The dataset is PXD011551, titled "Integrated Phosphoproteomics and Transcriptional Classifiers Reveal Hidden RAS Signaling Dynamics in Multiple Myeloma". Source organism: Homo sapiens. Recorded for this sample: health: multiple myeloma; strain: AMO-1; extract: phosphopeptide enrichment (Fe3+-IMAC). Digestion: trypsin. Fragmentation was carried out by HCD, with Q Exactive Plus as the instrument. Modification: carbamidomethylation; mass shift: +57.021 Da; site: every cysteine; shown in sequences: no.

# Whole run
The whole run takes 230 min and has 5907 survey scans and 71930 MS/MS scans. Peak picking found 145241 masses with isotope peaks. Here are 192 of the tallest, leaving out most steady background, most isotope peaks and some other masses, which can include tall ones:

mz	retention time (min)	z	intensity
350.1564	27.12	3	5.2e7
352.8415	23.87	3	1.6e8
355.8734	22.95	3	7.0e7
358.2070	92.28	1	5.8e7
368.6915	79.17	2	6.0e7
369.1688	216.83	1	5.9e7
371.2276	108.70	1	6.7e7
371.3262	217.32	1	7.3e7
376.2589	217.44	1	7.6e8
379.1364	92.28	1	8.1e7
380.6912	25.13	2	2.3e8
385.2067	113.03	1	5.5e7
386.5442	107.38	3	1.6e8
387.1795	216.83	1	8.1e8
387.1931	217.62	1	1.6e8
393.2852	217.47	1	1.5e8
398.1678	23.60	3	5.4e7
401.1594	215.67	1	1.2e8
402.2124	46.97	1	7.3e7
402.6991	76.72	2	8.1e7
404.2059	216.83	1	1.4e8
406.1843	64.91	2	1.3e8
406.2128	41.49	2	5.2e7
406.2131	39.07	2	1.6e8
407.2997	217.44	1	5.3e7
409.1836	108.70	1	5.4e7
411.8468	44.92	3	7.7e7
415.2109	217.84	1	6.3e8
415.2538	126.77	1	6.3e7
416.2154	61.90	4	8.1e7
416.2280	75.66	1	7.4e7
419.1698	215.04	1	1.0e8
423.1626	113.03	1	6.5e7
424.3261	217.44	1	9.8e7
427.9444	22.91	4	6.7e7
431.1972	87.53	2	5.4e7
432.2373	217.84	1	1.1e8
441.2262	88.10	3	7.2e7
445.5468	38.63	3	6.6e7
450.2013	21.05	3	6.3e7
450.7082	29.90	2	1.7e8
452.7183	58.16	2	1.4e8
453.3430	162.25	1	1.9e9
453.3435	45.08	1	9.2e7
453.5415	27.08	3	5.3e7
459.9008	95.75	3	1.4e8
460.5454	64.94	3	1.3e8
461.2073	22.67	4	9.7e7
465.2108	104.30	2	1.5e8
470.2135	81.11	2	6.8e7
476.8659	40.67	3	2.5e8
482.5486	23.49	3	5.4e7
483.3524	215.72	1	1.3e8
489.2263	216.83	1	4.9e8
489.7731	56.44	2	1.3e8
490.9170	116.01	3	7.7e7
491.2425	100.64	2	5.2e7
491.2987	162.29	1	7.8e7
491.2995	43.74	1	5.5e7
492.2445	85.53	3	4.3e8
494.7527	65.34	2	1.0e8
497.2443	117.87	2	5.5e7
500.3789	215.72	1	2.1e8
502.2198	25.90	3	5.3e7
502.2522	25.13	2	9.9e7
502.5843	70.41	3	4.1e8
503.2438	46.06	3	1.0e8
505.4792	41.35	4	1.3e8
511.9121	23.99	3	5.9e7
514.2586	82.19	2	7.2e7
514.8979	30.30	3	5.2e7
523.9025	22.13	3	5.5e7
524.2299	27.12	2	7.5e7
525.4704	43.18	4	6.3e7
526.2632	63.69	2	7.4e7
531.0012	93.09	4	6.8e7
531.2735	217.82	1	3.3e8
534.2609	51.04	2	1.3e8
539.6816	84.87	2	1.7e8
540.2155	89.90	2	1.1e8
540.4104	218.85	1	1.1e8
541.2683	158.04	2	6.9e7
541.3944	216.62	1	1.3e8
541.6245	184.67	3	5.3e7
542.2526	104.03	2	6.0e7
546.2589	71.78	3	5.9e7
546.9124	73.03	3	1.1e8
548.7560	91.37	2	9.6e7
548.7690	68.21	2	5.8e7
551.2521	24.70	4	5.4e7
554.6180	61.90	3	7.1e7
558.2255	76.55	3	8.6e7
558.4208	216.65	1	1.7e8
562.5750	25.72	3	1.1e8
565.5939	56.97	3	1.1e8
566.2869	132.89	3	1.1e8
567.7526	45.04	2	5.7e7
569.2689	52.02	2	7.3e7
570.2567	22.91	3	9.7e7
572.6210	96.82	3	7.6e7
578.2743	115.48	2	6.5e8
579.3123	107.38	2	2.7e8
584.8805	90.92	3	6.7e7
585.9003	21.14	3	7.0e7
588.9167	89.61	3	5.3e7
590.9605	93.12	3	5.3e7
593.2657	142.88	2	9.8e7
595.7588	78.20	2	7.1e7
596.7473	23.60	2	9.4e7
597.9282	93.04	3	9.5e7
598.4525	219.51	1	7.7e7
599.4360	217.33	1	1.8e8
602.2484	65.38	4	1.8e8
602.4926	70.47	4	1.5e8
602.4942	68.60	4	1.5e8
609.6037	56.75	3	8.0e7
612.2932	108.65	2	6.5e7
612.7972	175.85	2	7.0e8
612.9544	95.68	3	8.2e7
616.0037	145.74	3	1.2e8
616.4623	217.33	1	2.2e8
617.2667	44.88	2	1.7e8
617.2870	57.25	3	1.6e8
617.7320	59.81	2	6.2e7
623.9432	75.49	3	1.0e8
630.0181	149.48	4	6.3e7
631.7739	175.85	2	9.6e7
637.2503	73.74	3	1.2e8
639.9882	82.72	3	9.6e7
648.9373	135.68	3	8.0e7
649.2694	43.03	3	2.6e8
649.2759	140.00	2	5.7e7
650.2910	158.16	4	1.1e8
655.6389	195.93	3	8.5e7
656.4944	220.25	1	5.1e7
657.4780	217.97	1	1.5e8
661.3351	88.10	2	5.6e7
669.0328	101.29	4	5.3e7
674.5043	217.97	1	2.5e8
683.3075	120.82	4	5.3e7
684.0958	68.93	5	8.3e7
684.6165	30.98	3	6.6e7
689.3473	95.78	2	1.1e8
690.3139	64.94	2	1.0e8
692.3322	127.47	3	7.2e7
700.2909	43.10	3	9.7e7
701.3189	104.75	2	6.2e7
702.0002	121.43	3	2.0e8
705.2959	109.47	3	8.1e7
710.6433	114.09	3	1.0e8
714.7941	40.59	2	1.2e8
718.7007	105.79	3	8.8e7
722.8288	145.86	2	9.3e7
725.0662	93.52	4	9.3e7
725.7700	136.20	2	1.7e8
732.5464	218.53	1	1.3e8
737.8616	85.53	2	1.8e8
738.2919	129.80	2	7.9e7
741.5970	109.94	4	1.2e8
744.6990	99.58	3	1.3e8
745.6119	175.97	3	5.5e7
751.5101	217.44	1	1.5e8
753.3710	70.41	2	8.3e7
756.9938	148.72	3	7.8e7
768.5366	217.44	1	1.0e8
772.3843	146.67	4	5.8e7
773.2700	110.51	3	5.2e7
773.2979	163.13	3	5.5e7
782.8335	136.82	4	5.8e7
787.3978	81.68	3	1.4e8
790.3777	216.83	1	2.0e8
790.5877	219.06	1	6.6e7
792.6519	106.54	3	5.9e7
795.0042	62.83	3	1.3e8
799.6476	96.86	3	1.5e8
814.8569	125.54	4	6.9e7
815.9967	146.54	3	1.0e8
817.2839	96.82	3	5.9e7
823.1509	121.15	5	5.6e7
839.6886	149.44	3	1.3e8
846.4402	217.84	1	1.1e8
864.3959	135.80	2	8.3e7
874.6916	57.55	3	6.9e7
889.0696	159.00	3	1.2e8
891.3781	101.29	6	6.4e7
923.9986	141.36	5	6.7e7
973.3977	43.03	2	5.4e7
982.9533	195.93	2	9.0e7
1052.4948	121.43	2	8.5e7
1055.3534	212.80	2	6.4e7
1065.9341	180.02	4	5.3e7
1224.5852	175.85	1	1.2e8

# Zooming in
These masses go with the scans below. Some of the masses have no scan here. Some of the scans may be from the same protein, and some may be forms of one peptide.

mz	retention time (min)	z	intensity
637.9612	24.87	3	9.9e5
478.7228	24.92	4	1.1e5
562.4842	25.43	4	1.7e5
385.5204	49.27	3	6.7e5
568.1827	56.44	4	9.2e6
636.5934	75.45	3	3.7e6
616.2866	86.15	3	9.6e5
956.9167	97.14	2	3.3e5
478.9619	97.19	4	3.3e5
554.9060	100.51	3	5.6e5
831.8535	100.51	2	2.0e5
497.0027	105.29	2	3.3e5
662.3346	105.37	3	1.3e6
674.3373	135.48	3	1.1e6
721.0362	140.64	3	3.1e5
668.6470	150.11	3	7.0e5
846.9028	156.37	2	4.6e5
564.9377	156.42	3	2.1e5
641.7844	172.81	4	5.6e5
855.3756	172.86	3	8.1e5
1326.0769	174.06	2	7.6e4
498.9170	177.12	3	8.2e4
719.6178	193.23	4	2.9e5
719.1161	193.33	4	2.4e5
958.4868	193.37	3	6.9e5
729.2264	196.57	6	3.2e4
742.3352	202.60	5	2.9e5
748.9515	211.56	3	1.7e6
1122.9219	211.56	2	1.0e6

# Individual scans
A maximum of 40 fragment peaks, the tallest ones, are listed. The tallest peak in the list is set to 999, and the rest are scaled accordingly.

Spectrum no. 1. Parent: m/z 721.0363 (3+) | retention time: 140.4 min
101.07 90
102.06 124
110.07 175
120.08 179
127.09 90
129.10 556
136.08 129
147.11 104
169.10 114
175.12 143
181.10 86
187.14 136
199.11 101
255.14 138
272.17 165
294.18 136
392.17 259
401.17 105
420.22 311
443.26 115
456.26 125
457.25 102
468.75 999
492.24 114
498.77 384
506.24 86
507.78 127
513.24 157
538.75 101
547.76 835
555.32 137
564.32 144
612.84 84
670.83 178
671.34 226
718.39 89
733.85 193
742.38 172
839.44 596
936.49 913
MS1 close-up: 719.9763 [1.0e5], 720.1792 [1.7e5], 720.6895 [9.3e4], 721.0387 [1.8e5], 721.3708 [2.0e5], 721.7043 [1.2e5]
Identified fragments: 175.12 y1 +R | 272.17 y2 +P | 456.26 y4 +PS | 671.34 y7 +GSA | 742.38 y8 +A | 839.44 y9 +P | 420.22 y9^2+ | 936.49 y10 +P | 468.75 y10^2+ | 401.17 b6^2+ | 506.24 b8^2+ +PL | 255.14 y2-NH3 | 392.17 b6-H2O^2+ | 457.25 b8-H3PO4^2+ | 507.78 b9-H3PO4^2+ | 547.76 b9-H2O^2+ | 564.32 b10-H3PO4^2+ | 612.84 b11-H3PO4^2+ | 169.10 internal PA | 136.08 imm. Y
ID: RRYSAS[Phospho]PLTLPPAGSAPSPR (prob. 0.85) or RRYS[Phospho]ASPLTLPPAGSAPSPR (prob. 0.15)
The doubt is over which residue is modified.

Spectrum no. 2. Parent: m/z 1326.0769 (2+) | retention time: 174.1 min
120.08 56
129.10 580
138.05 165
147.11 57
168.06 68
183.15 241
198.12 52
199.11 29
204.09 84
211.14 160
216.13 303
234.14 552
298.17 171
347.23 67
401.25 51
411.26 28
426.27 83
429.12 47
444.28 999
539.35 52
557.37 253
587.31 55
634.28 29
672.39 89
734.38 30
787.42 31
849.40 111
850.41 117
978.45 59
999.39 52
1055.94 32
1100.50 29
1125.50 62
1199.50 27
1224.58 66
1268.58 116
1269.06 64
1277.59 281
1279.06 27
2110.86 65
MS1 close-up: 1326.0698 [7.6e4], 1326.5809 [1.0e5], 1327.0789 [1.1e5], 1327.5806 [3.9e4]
Identified fragments: 147.11 y1 +K | 234.14 y2 +S | 347.23 y3 +I | 444.28 y4 +P | 557.37 y5 +L | 672.39 y6 +D | 787.42 y7 +D | 216.13 b2 +SK | 401.25 b4 +KG | 587.31 b6 +GE | 734.38 b7 +F | 849.40 b8 +D | 978.45 b9 +E | 1224.58 b11 +FV | 129.10 y1-H2O | 426.27 y4-H2O | 539.35 y5-H2O | 1100.50 y10-H3PO4 | 198.12 b2-H2O | 199.11 b2-NH3 | 183.15 internal LP-CO | 211.14 internal LP | 298.17 internal PIS | 411.26 internal LPIS | 120.08 imm. F | 850.41 b8 isotope
ID: SKKGGEFDEFVNDDT[Phospho]DDDLPISK (prob. 0.99)

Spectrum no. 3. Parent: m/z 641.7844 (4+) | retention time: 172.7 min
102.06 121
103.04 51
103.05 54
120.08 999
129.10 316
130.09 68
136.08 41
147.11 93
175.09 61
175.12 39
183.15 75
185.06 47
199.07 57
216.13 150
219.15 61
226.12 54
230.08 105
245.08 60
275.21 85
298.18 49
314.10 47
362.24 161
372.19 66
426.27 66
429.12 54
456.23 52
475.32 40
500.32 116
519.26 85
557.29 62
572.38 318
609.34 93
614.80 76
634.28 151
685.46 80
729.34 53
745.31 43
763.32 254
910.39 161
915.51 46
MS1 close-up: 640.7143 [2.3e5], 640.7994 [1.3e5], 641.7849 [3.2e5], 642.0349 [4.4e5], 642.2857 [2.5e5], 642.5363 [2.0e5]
Identified fragments: 147.11 y1 +K | 275.21 y2 +K | 362.24 y3 +S | 475.32 y4 +I | 572.38 y5 +P | 685.46 y6 +L | 915.51 y8 +DD | 372.19 b4 | 519.26 b5 +F | 634.28 b6 +D | 763.32 b7 +E | 910.39 b8 +F | 129.10 y1-H2O | 130.09 y1-NH3 | 557.29 y10-H3PO4^2+ | 614.80 y11-H3PO4^2+ | 729.34 y13-H3PO4^2+ | 226.12 b3-NH3 | 745.31 b7-H2O | 216.13 internal SK | 230.08 internal ND | 245.08 internal DE | 298.18 internal PIS | 426.27 internal PISK | 102.06 imm. E | 120.08 imm. F
ID: KGGEFDEFVNDDT[Phospho]DDDLPISKK (prob. 0.99)

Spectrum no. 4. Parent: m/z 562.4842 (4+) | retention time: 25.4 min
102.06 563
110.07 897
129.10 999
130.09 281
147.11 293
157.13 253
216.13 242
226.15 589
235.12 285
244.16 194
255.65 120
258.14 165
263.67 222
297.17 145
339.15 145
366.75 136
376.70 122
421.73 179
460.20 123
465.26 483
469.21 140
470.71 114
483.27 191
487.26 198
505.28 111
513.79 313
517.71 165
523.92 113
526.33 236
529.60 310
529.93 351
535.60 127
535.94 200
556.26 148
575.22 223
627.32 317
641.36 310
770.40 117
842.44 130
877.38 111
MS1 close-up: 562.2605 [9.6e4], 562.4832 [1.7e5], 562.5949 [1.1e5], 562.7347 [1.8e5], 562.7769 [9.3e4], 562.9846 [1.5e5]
Identified fragments: 147.11 y1 +K | 244.16 y2 +P | 526.33 y5 +GPK | 263.67 y5^2+ | 641.36 y6 +N[Deamidated] | 770.40 y7 +E | 235.12 b2 +HP | 129.10 y1-H2O | 130.09 y1-NH3 | 226.15 y2-H2O | 376.70 y7-H2O^2+ | 460.20 b9-H2O^2+ | 517.71 b10-H2O^2+ | 575.22 b11-H2O^2+ | 102.06 imm. E | 110.07 imm. H
ID: HPKGEEGSDDDET[Phospho]EN[Deamidated]GPKPK (prob. 0.75)

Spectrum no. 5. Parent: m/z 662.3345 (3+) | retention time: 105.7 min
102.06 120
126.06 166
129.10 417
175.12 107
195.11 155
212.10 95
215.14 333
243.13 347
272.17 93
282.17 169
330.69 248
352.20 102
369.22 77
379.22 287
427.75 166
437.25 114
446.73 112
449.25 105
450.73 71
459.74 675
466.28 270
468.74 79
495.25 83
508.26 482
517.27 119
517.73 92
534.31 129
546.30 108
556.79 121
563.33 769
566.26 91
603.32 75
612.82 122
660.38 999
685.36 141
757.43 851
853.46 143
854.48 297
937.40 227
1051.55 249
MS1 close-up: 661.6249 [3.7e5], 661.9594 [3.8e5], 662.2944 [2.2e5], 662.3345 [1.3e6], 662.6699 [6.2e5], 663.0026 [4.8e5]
Identified fragments: 175.12 y1 +R | 272.17 y2 +P | 369.22 y3 +P | 466.28 y4 +P | 563.33 y5 +P | 282.17 y5^2+ | 660.38 y6 +P | 330.69 y6^2+ | 757.43 y7 +P | 379.22 y7^2+ | 854.48 y8 +P | 427.75 y8^2+ | 243.13 b2 +LE | 937.40 b9 | 517.73 b10^2+ +P | 566.26 b11^2+ +P | 352.20 y3-NH3 | 449.25 y4-NH3 | 546.30 y5-NH3 | 468.74 b10-H3PO4^2+ | 517.27 b11-H3PO4^2+ | 215.14 a2 | 195.11 internal PP | 212.10 internal GGP | 437.25 internal PKGGP | 102.06 imm. E
ID: LESTS[Phospho]PKGGPPPPPPPPPR (prob. 0.70) or LES[Phospho]TSPKGGPPPPPPPPPR (prob. 0.15) or LEST[Phospho]SPKGGPPPPPPPPPR (prob. 0.10)
The doubt is over which residue is modified.

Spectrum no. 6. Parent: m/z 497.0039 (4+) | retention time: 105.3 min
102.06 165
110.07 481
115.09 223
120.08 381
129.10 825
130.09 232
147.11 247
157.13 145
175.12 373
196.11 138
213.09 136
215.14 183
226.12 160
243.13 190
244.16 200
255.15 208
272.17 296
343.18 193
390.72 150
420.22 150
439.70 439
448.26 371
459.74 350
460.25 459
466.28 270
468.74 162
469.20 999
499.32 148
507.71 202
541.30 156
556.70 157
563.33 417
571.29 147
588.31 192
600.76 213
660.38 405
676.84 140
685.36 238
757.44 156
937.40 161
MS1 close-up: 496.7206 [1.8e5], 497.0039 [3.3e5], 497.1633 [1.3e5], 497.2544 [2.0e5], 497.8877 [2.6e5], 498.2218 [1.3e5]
Identified fragments: 175.12 y1 +R | 272.17 y2 +P | 466.28 y4 +PP | 563.33 y5 +P | 660.38 y6 +P | 757.44 y7 +P | 243.13 b2 +LE | 937.40 b9 | 469.20 b9^2+ | 255.15 y2-NH3 | 420.22 b9-H3PO4^2+ | 468.74 b10-H3PO4^2+ | 215.14 a2 | 102.06 imm. E
ID: LESTS[Phospho]PKGGPPPPPPPPPR (prob. 0.65) or LES[Phospho]TSPKGGPPPPPPPPPR (prob. 0.20) or LEST[Phospho]SPKGGPPPPPPPPPR (prob. 0.10)
The doubt is over which residue is modified.

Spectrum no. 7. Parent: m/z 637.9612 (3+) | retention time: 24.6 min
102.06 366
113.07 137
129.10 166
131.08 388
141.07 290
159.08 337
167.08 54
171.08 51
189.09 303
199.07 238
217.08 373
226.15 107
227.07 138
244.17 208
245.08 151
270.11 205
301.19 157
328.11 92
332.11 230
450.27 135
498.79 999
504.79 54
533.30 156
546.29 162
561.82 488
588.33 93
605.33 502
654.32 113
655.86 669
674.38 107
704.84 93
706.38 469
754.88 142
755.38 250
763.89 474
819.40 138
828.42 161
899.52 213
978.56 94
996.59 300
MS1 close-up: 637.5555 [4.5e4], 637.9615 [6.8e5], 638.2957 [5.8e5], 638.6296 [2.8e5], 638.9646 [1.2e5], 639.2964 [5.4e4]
Identified fragments: 244.17 y2 +PK | 301.19 y3 +G | 546.29 y6 +SSA | 674.38 y7 +K | 899.52 y9 +PK | 450.27 y9^2+ | 996.59 y10 +P | 498.79 y10^2+ | 654.32 y13^2+ +SGS[Phospho] | 704.84 y14^2+ +T | 159.08 b2 +AS | 129.10 y1-H2O | 226.15 y2-H2O | 978.56 y10-H2O | 533.30 y11-H3PO4^2+ | 561.82 y12-H3PO4^2+ | 605.33 y13-H3PO4^2+ | 655.86 y14-H3PO4^2+ | 706.38 y15-H3PO4^2+ | 763.89 y16-H3PO4^2+ | 828.42 y17-H3PO4^2+ | 141.07 b2-H2O | 270.11 b3-H2O | 131.08 a2 | 171.08 internal TS-H2O | 189.09 internal TS | 199.07 internal SE-H2O | 217.08 internal SE | 227.07 internal ED-H2O | 245.08 internal ED | 332.11 internal SED | 102.06 imm. E
ID: ASEDTTSGS[Phospho]PPKKSSAGPK (prob. 0.98)

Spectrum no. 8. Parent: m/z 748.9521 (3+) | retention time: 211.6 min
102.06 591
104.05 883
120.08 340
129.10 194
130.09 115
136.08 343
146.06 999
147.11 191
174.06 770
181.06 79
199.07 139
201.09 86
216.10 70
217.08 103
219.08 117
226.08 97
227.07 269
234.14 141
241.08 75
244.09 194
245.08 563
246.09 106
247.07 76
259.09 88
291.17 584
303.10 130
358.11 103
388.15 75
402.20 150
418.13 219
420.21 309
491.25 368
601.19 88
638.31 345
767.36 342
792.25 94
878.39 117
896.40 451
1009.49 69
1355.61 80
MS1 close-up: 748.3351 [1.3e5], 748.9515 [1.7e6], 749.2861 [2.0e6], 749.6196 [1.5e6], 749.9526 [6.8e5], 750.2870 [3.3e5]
Identified fragments: 147.11 y1 +K | 234.14 y2 +S | 291.17 y3 +G | 420.21 y4 +E | 491.25 y5 +A | 638.31 y6 +F | 767.36 y7 +E | 896.40 y8 +E | 1009.49 y9 +I | 174.06 b1 +[Acetyl]-M | 303.10 b2 +E | 418.13 b3 +D | 792.25 b6 +MNE | 129.10 y1-H2O | 130.09 y1-NH3 | 402.20 y4-H2O | 878.39 y8-H2O | 1355.61 y12-H3PO4 | 146.06 a1 | 201.09 internal AE | 216.10 internal NE-CO | 217.08 internal ED-CO | 219.08 internal DM-CO | 226.08 internal NE-H2O | 227.07 internal ED-H2O | 241.08 internal EE-H2O | 244.09 internal NE | 245.08 internal ED | 246.09 internal MN | 247.07 internal DM | 259.09 internal EE | 102.06 imm. E | 104.05 imm. M | 120.08 imm. F | 136.08 imm. Y
ID: [Acetyl]-MEDMNEYS[Phospho]NIEEFAEGSK (prob. 0.95)

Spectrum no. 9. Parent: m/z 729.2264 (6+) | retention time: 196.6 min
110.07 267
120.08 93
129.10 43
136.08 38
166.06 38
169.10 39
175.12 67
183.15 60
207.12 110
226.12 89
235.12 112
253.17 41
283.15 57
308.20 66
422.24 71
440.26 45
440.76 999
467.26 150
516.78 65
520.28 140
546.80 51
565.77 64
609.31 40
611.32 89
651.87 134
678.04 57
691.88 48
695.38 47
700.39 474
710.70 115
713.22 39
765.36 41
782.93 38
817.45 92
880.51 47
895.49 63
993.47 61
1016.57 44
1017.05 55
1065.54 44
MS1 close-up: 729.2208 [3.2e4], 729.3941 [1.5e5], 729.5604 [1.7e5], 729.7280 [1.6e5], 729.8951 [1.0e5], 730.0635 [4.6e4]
Identified fragments: 175.12 y1 +R | 611.32 y6 | 880.51 y8 +IR | 440.76 y8^2+ | 546.80 y10^2+ +PD | 651.87 y12^2+ +PI | 700.39 y13^2+ +P | 467.26 y13^3+ | 817.45 y15^2+ +PH | 765.36 b7 | 993.47 b9 +LD | 565.77 b10^2+ +H | 1065.54 b19^2+ | 710.70 b19^3+ | 691.88 y13-NH3^2+ | 283.15 b3-H3PO4 | 895.49 b9-H3PO4 | 516.78 b10-H3PO4^2+ | 207.12 internal PH-CO | 226.12 internal PQ | 235.12 internal PH | 308.20 internal LPP | 422.24 internal PPLN | 520.28 internal PPIPD | 110.07 imm. H | 120.08 imm. F
ID: RGS[Phospho]GTLLLDHISQTRPGFLPPLNVSPHPPIPDIRPQPGGR (prob. 0.70) or RGSGT[Phospho]LLLDHISQTRPGFLPPLNVSPHPPIPDIRPQPGGR (prob. 0.20)
The doubt is over which residue is modified.

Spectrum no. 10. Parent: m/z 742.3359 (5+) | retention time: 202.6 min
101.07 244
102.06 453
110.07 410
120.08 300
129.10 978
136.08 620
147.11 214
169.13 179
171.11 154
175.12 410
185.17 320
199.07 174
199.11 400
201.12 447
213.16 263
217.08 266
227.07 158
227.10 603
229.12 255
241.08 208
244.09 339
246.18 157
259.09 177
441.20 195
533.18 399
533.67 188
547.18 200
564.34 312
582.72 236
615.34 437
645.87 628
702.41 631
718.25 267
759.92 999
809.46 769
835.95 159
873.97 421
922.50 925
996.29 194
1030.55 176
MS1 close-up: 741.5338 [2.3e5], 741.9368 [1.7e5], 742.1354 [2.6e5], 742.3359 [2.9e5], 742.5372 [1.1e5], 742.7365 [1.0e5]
Identified fragments: 175.12 y1 +R | 564.34 y9^2+ | 645.87 y10^2+ +Y | 702.41 y11^2+ +L | 759.92 y12^2+ +D | 809.46 y13^2+ +V | 873.97 y14^2+ +E | 922.50 y15^2+ +P | 615.34 y15^3+ | 1030.55 y17^2+ +DT | 996.29 b10-H3PO4 | 547.18 b11-H3PO4^2+ | 718.25 b14-H3PO4^2+ | 171.11 internal TP-CO | 199.07 internal DT-H2O | 199.11 internal TP | 201.12 internal DI-CO | 217.08 internal DT | 227.10 internal PE | 229.12 internal DI | 244.09 internal QD | 441.20 internal PEVD | 101.07 imm. Q | 102.06 imm. E | 136.08 imm. Y
ID: KGS[Phospho]DDDGGDS[Phospho]PVQDIDTPEVDLYQLQVNTLRR as its M+2 isotope (prob. 0.85)

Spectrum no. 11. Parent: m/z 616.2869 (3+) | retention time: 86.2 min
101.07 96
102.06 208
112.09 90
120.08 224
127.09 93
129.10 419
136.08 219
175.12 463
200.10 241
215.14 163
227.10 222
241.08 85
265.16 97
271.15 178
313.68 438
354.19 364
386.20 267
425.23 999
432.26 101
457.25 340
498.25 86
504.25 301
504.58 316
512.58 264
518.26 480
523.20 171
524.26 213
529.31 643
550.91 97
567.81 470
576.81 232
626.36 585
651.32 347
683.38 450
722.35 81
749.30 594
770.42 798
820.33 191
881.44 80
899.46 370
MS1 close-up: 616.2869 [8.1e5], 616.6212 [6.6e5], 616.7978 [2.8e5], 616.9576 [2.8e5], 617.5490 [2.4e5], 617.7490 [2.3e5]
Identified fragments: 175.12 y1 +R | 432.26 y4 +SGL | 529.31 y5 +P | 265.16 y5^2+ | 626.36 y6 +P | 313.68 y6^2+ | 683.38 y7 +G | 770.42 y8 +S | 899.46 y9 +E | 271.15 b2 +RN | 523.20 b4 +T[Phospho]A | 749.30 b6 +PE | 820.33 b7 +A | 881.44 y9-H2O | 354.19 b3-H3PO4 | 425.23 b4-H3PO4 | 651.32 b6-H3PO4 | 722.35 b7-H3PO4 | 200.10 internal AQ | 227.10 internal PE | 101.07 imm. Q | 102.06 imm. E | 112.09 imm. R-NH3
ID: RNT[Phospho]APEAQESGPPSGLR (prob. 0.99)

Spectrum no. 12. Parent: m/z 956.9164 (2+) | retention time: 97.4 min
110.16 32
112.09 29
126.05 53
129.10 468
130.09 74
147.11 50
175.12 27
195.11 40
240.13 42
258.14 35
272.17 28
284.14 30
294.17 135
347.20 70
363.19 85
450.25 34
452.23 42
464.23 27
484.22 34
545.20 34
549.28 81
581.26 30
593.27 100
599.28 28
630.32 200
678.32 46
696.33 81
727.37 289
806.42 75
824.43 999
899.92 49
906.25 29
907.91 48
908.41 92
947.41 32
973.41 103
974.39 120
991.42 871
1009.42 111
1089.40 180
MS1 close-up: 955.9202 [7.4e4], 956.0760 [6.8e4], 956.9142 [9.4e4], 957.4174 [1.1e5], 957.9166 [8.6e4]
Identified fragments: 147.11 y1 +K | 347.20 y3 +AE | 630.32 y5 +PW | 727.37 y6 +P | 824.43 y7 +P | 294.17 b2 +RH | 1089.40 b9 | 545.20 b9^2+ | 129.10 y1-H2O | 130.09 y1-NH3 | 258.14 y2-H2O | 806.42 y7-H2O | 363.19 b3-H3PO4 | 464.23 b4-H3PO4 | 593.27 b5-H3PO4 | 991.42 b9-H3PO4 | 195.11 internal PP | 284.14 internal PW | 452.23 internal PPWA | 484.22 internal PWAE | 549.28 internal PPPWA | 112.09 imm. R-NH3
ID: RHS[Phospho]TEGPEDPPPWAEK (prob. 0.80) or RHST[Phospho]EGPEDPPPWAEK (prob. 0.20)
The doubt is over which residue is modified.

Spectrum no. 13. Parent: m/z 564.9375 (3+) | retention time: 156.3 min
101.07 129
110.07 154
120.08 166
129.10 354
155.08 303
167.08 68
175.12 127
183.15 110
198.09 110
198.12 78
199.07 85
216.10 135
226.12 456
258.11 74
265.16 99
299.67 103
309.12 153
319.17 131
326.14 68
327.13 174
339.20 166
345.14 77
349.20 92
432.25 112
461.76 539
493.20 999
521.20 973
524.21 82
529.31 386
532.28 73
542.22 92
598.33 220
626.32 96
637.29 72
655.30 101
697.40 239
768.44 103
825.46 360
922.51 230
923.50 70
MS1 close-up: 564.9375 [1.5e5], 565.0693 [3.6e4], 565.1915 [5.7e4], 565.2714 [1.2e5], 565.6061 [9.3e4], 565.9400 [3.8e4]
Identified fragments: 175.12 y1 +R | 319.17 y3 +SG | 432.25 y4 +L | 529.31 y5 +P | 265.16 y5^2+ | 216.10 b2 +QS | 598.33 y6-H3PO4 | 299.67 y6-H3PO4^2+ | 697.40 y7-H3PO4 | 349.20 y7-H3PO4^2+ | 768.44 y8-H3PO4 | 825.46 y9-H3PO4 | 922.51 y10-H3PO4 | 461.76 y10-H3PO4^2+ | 198.09 b2-H2O | 199.07 b2-NH3 | 326.14 b3-H2O | 327.13 b3-NH3 | 542.22 b5-H2O | 655.30 b6-H2O | 101.07 a1 | 532.28 parent-H3PO4^3+ | 155.08 internal PG | 226.12 internal PGA | 258.11 internal QE | 339.20 internal LPGA | 345.14 internal SQE
ID: QSQESLPGAVS[Phospho]PLSGR (prob. 0.99)

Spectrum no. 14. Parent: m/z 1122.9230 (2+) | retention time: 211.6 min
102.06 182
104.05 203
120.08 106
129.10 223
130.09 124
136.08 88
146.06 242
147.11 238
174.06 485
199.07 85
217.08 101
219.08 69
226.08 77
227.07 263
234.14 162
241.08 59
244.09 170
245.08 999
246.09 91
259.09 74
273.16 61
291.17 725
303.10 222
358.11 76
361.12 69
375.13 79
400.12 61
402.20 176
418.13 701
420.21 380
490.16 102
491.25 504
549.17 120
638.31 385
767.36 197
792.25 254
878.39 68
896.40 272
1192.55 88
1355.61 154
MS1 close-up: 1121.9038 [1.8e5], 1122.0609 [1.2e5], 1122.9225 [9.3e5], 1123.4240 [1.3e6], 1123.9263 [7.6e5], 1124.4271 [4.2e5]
Same neutral mass as scan 8, in a different charge state and at about the same time. Shared peaks include that scan's y1, y2, y3, y4, y5, y6, y7 and y8.
Identified fragments: 147.11 y1 +K | 234.14 y2 +S | 291.17 y3 +G | 420.21 y4 +E | 491.25 y5 +A | 638.31 y6 +F | 767.36 y7 +E | 896.40 y8 +E | 174.06 b1 +[Acetyl]-M | 303.10 b2 +E | 418.13 b3 +D | 549.17 b4 +M | 792.25 b6 +NE | 129.10 y1-H2O | 130.09 y1-NH3 | 273.16 y3-H2O | 402.20 y4-H2O | 878.39 y8-H2O | 1192.55 y11-H3PO4 | 1355.61 y12-H3PO4 | 400.12 b3-H2O | 146.06 a1 | 217.08 internal ED-CO | 226.08 internal NE-H2O | 227.07 internal ED-H2O | 241.08 internal EE-H2O | 244.09 internal NE | 245.08 internal ED | 259.09 internal EE | 361.12 internal DMN | 375.13 internal MNE | 490.16 internal EDMN | 102.06 imm. E | 104.05 imm. M | 120.08 imm. F | 136.08 imm. Y
ID: [Acetyl]-MEDMNEYS[Phospho]NIEEFAEGSK (prob. 0.99)

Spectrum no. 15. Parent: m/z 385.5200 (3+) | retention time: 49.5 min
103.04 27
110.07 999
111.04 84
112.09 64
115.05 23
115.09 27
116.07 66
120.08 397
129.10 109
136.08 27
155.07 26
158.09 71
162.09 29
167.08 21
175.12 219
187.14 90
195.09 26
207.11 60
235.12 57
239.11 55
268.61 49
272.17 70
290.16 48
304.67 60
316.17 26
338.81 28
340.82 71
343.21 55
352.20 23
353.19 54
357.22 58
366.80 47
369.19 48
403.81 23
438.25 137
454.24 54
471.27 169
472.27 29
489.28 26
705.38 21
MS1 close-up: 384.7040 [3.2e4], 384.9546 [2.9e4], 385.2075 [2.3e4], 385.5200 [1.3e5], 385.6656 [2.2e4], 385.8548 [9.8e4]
Identified fragments: 175.12 y1 +R | 272.17 y2 +P | 343.21 y3 +A | 158.09 y1-NH3 | 112.09 imm. R-NH3
ID: RSRSSAS[Phospho]APR (prob. 0.20) or RSRSS[Phospho]ASAPR (prob. 0.10) or RSRS[Phospho]SASAPR (prob. 0.10) or RS[Phospho]RSSASAPR (prob. 0.10)
The doubt is over which residue is modified.

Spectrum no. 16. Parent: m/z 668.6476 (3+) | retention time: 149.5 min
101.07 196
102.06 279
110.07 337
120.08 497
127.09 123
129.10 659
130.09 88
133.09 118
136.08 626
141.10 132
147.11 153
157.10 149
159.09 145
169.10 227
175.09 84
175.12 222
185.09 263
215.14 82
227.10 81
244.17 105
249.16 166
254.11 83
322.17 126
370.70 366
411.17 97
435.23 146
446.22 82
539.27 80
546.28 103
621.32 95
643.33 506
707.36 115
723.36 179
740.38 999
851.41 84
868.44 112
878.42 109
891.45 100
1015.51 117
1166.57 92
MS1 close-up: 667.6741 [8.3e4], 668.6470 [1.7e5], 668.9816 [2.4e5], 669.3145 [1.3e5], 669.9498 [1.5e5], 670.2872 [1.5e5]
Identified fragments: 175.12 y1 +R | 546.28 y4 +AWN | 643.33 y5 +P | 322.17 y5^2+ | 740.38 y6 +P | 370.70 y6^2+ | 868.44 y7 +Q | 1015.51 y8 +F | 185.09 b2 +SP | 411.17 b7^2+ | 851.41 y7-NH3 | 254.11 b3-H3PO4 | 723.36 b7-H3PO4 | 891.45 b9-H3PO4 | 446.22 b9-H3PO4^2+ | 1166.57 b11-H3PO4 | 157.10 a2 | 141.10 internal PA-CO | 169.10 internal PA | 101.07 imm. Q | 120.08 imm. F | 159.09 imm. W
ID: SPS[Phospho]QGRQPAFQPPAWNR (prob. 0.75) or S[Phospho]PSQGRQPAFQPPAWNR (prob. 0.20)
The doubt is over which residue is modified.

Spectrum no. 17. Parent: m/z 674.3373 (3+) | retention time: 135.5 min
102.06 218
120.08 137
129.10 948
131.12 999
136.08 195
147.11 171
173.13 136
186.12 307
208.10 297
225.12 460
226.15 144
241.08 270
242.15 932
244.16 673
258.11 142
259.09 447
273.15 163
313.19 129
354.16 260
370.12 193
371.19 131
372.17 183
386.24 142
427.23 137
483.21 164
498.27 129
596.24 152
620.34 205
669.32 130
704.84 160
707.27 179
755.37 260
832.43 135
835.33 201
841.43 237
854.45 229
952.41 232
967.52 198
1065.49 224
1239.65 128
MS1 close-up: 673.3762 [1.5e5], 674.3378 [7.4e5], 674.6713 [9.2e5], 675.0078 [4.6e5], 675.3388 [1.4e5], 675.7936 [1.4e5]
Identified fragments: 147.11 y1 +K | 244.16 y2 +P | 596.24 y5 +ANS[Phospho] | 952.41 y8 +VEQ | 1065.49 y9 +L | 669.32 y12^2+ +SGK | 704.84 y13^2+ +A | 242.15 b2 +LQ | 371.19 b3 +E | 129.10 y1-H2O | 226.15 y2-H2O | 313.19 y3-H3PO4 | 427.23 y4-H3PO4 | 498.27 y5-H3PO4 | 707.27 y6-NH3 | 755.37 y7-H3PO4 | 835.33 y7-H2O | 967.52 y9-H3PO4 | 1239.65 y12-H3PO4 | 620.34 y12-H3PO4^2+ | 841.43 y16-H3PO4^2+ | 225.12 b2-NH3 | 354.16 b3-NH3 | 483.21 b4-NH3 | 186.12 internal GK | 241.08 internal EE-H2O | 258.11 internal QE | 259.09 internal EE | 273.15 internal SGK | 372.17 internal EEL | 386.24 internal SGKL | 102.06 imm. E
ID: LQEELASGKLVEQANS[Phospho]PK (prob. 0.99)

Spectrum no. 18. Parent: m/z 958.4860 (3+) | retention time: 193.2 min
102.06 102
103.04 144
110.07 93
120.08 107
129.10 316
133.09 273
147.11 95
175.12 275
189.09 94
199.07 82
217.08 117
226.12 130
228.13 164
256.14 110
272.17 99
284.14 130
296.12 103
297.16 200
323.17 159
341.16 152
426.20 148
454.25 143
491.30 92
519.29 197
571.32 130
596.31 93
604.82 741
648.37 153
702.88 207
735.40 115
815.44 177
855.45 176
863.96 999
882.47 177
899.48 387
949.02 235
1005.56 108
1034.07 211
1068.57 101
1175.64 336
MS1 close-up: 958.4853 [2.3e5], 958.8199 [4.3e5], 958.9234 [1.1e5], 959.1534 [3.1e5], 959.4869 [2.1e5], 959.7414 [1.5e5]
Identified fragments: 175.12 y1 +R | 571.32 y5 | 604.82 y11^2+ | 702.88 y13^2+ +PV | 815.44 y15^2+ +PQ | 863.96 y16^2+ +P | 899.48 y17^2+ +A | 949.02 y18^2+ +V | 1005.56 y19^2+ +L | 1034.07 y20^2+ +G | 1175.64 y22^2+ +PW | 228.13 b2 +LN | 596.31 y11-NH3^2+ | 855.45 y16-NH3^2+ | 297.16 b3-H3PO4 | 426.20 b4-H3PO4 | 226.12 internal PQ | 256.14 internal PW-CO | 284.14 internal PW | 323.17 internal PPQ | 341.16 internal PWG | 454.25 internal PWGL | 519.29 internal PPQPV | 102.06 imm. E
ID: LNS[Phospho]EPWGLVAPPQPVPPTEGRPGIER (prob. 0.99)

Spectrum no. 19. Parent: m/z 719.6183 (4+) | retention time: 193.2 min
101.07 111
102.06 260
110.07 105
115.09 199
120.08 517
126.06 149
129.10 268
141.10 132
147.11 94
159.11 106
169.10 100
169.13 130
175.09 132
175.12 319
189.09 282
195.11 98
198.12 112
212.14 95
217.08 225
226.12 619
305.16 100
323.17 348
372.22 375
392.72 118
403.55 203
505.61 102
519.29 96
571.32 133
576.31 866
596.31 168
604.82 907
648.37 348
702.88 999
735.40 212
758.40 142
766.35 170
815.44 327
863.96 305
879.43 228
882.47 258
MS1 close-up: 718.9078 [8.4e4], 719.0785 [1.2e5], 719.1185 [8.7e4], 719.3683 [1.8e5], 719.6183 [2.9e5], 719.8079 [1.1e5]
Identified fragments: 175.12 y1 +R | 571.32 y5 | 392.72 y7^2+ +GR | 604.82 y11^2+ | 403.55 y11^3+ | 702.88 y13^2+ +PV | 815.44 y15^2+ +PQ | 863.96 y16^2+ +P | 576.31 y16^3+ | 596.31 y11-NH3^2+ | 758.40 y14-NH3^2+ | 766.35 b7-H3PO4 | 879.43 b8-H3PO4 | 141.10 internal AP-CO | 169.10 internal AP | 195.11 internal PP | 198.12 internal PQ-CO | 226.12 internal PQ | 323.17 internal PPQ | 519.29 internal PPQPV | 101.07 imm. Q | 102.06 imm. E
ID: LNS[Phospho]EPWGLVAPPQPVPPTEGRPGIER as its M+2 isotope (prob. 0.90)

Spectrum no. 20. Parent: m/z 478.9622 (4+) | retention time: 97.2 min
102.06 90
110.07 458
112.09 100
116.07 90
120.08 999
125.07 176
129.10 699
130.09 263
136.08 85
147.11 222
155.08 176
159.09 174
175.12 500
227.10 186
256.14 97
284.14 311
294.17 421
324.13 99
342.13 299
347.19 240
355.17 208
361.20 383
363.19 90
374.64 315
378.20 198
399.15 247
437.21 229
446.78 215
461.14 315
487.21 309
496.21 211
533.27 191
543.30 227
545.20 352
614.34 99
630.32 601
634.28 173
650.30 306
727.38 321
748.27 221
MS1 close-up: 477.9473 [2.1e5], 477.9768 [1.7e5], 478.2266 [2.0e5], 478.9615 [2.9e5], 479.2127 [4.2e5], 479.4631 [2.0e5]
Identified fragments: 147.11 y1 +K | 347.19 y3 +AE | 533.27 y4 +W | 630.32 y5 +P | 727.38 y6 +P | 294.17 b2 +RH | 748.27 b6 | 374.64 b6^2+ | 545.20 b9^2+ +PED | 129.10 y1-H2O | 130.09 y1-NH3 | 363.19 b3-H3PO4 | 650.30 b6-H3PO4 | 496.21 b9-H3PO4^2+ | 155.08 internal GP | 227.10 internal PE | 342.13 internal PED | 355.17 internal PWA | 399.15 internal GPED | 102.06 imm. E | 110.07 imm. H | 112.09 imm. R-NH3 | 159.09 imm. W
ID: RHS[Phospho]TEGPEDPPPWAEK (prob. 0.70) or RHST[Phospho]EGPEDPPPWAEK (prob. 0.30)
The doubt is over which residue is modified.

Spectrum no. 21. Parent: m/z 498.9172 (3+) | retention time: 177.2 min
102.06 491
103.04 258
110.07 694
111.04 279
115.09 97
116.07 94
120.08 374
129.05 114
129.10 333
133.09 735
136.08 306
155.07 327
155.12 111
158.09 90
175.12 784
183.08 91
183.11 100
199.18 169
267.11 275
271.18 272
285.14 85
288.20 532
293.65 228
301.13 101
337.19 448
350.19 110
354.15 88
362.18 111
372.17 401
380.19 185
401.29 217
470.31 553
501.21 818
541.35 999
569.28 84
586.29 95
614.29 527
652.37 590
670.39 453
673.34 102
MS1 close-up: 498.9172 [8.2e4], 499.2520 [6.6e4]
Identified fragments: 175.12 y1 +R | 288.20 y2 +L | 401.29 y3 +L | 372.17 b3 +AYH | 501.21 b4 +E | 614.29 b5 +L | 158.09 y1-NH3 | 271.18 y2-NH3 | 470.31 y4-H3PO4 | 541.35 y5-H3PO4 | 670.39 y6-H3PO4 | 354.15 b3-H2O | 586.29 a5 | 267.11 internal HE | 301.13 internal YH | 362.18 internal HEL-H2O | 380.19 internal HEL | 102.06 imm. E | 110.07 imm. H | 136.08 imm. Y
ID: AYHELLEAS[Phospho]LLR (prob. 0.99)

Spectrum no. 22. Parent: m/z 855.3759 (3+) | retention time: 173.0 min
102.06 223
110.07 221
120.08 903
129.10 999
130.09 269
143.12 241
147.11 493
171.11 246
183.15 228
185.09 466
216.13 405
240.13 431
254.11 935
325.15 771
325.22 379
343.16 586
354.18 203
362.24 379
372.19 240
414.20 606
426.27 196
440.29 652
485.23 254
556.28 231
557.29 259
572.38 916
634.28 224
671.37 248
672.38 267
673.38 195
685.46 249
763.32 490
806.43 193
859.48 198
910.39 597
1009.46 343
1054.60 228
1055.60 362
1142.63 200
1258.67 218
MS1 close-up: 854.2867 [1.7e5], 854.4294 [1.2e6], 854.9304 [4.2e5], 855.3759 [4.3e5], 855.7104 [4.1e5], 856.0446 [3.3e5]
Same neutral mass as scan 3, at another charge and at about the same time. Shared peaks include scan 3's b4, b6, b7, b8, y1, y3, y5 and y6.
Identified fragments: 147.11 y1 +K | 362.24 y3 +SK | 572.38 y5 +PI | 685.46 y6 +L | 372.19 b4 | 634.28 b6 +FD | 763.32 b7 +E | 910.39 b8 +F | 1009.46 b9 +V | 129.10 y1-H2O | 130.09 y1-NH3 | 557.29 y10-H3PO4^2+ | 354.18 b4-H2O | 426.27 internal PISK | 102.06 imm. E | 120.08 imm. F
ID: KGGEFDEFVNDDT[Phospho]DDDLPISKK (prob. 0.90)

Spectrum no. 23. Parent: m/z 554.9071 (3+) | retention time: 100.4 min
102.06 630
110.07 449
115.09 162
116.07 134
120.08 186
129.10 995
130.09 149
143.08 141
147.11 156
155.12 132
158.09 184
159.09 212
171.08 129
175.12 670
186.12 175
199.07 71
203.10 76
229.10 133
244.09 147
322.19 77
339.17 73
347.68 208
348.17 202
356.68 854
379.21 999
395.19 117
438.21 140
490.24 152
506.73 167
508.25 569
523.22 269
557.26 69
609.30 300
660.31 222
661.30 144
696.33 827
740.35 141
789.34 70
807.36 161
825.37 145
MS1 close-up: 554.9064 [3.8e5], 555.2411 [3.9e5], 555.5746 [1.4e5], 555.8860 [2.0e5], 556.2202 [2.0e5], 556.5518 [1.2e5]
Identified fragments: 175.12 y1 +R | 322.19 y2 +F | 379.21 y3 +G | 508.25 y4 +E | 609.30 y5 +T | 696.33 y6 +S | 825.37 y7 +E | 186.12 b2 +GK | 158.09 y1-NH3 | 490.24 y4-H2O | 807.36 y7-H2O | 740.35 b7-H3PO4 | 244.09 internal NE | 102.06 imm. E | 120.08 imm. F
ID: GKNEES[Phospho]LESTEGFR (prob. 0.99)

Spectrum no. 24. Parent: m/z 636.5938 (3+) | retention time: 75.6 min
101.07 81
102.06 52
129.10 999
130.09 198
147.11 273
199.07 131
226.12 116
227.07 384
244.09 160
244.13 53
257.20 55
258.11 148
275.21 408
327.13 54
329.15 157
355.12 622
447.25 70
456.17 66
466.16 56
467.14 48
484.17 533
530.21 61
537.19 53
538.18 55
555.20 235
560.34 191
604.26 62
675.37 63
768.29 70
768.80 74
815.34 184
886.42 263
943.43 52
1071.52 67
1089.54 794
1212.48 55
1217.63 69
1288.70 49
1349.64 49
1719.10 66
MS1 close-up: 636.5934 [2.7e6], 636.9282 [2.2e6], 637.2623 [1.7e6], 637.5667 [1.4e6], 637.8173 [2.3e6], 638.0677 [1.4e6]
Identified fragments: 147.11 y1 +K | 257.20 b2 +KK | 129.10 b2^2+ | 537.19 b9^2+ | 130.09 y1-NH3 | 244.13 y2-NH3 | 101.07 imm. Q | 102.06 imm. E
ID: KKCASSES[Phospho]DSDENQNK as its M+1 isotope (prob. 0.10) or KKCASSESDS[Phospho]DENQNK as its M+1 isotope (prob. 0.10) or KKCASS[Phospho]ESDSDENQNK as its M+1 isotope (prob. 0.10) or KKCAS[Phospho]SESDSDENQNK as its M+1 isotope (prob. 0.10)
The doubt is over which residue is modified.

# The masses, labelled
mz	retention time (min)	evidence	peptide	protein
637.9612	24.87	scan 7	ASEDTTSGS[Phospho]PPKKSSAGPK	API5
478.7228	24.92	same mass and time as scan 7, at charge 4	ASEDTTSGS[Phospho]PPKKSSAGPK	API5
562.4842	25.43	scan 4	HPKGEEGSDDDET[Phospho]EN[Deamidated]GPKPK (uncertain)	CTR9, if the peptide is right
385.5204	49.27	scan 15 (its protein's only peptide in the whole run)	RSRSSAS[Phospho]APR (only a guess)	SRRM3, if the peptide is right (rests on one peptide)
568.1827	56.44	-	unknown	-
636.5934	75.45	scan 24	KKCASSES[Phospho]DSDENQNK as its M+1 isotope (only a guess)	CTR9, if the peptide is right
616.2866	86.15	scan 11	RNT[Phospho]APEAQESGPPSGLR	ANKRD34A
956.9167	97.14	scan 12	RHS[Phospho]TEGPEDPPPWAEK (site uncertain)	ANKRD34A
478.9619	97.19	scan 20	RHS[Phospho]TEGPEDPPPWAEK (site uncertain)	ANKRD34A
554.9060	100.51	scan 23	GKNEES[Phospho]LESTEGFR	CABIN1
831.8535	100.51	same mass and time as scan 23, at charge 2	GKNEES[Phospho]LESTEGFR	CABIN1
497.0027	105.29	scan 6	LESTS[Phospho]PKGGPPPPPPPPPR (site uncertain)	MLLT1
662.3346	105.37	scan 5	LESTS[Phospho]PKGGPPPPPPPPPR (site uncertain)	MLLT1
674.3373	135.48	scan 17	LQEELASGKLVEQANS[Phospho]PK	SLU7
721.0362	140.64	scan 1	RRYSAS[Phospho]PLTLPPAGSAPSPR (site uncertain)	ANKRD34A
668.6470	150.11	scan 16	SPS[Phospho]QGRQPAFQPPAWNR (site uncertain)	BLTP3A
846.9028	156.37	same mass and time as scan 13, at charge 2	QSQESLPGAVS[Phospho]PLSGR	ANKRD34A
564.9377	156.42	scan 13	QSQESLPGAVS[Phospho]PLSGR	ANKRD34A
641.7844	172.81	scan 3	KGGEFDEFVNDDT[Phospho]DDDLPISKK	CTR9
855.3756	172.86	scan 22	KGGEFDEFVNDDT[Phospho]DDDLPISKK	CTR9
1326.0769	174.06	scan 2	SKKGGEFDEFVNDDT[Phospho]DDDLPISK	CTR9
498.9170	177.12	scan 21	AYHELLEAS[Phospho]LLR	CABIN1
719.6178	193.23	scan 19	LNS[Phospho]EPWGLVAPPQPVPPTEGRPGIER as its M+2 isotope	ANKRD34A
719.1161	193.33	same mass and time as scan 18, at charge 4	LNS[Phospho]EPWGLVAPPQPVPPTEGRPGIER	ANKRD34A
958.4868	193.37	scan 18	LNS[Phospho]EPWGLVAPPQPVPPTEGRPGIER	ANKRD34A
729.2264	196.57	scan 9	RGS[Phospho]GTLLLDHISQTRPGFLPPLNVSPHPPIPDIRPQPGGR (site uncertain)	ANKRD34A
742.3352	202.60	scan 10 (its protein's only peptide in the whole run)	KGS[Phospho]DDDGGDS[Phospho]PVQDIDTPEVDLYQLQVNTLRR as its M+2 isotope	SAP30 (rests on one peptide)
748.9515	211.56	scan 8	[Acetyl]-MEDMNEYS[Phospho]NIEEFAEGSK	HNRNPDL
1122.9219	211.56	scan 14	[Acetyl]-MEDMNEYS[Phospho]NIEEFAEGSK	HNRNPDL

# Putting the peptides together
- Scans 1, 9, 11, 12, 13, 18, 19 and 20: 6 peptides of Ankyrin repeat domain-containing protein 34A (ANKRD34A, Q69YU3). These scans cover residues 245-270, 289-304, 314-330, 362-397 and 407-446 of its 496 residues.
- Scans 2, 3 and 22: 2 peptides of RNA polymerase-associated protein CTR9 homolog (CTR9, Q6PD62). These scans cover residues 911-934 of its 1173 residues. Scans 4 and 24 may belong here too.
- Scans 21 and 23: 2 peptides of Calcineurin-binding protein cabin-1 (CABIN1, Q9Y6J0). These scans cover residues 58-69 and 1434-1447 of its 2220 residues.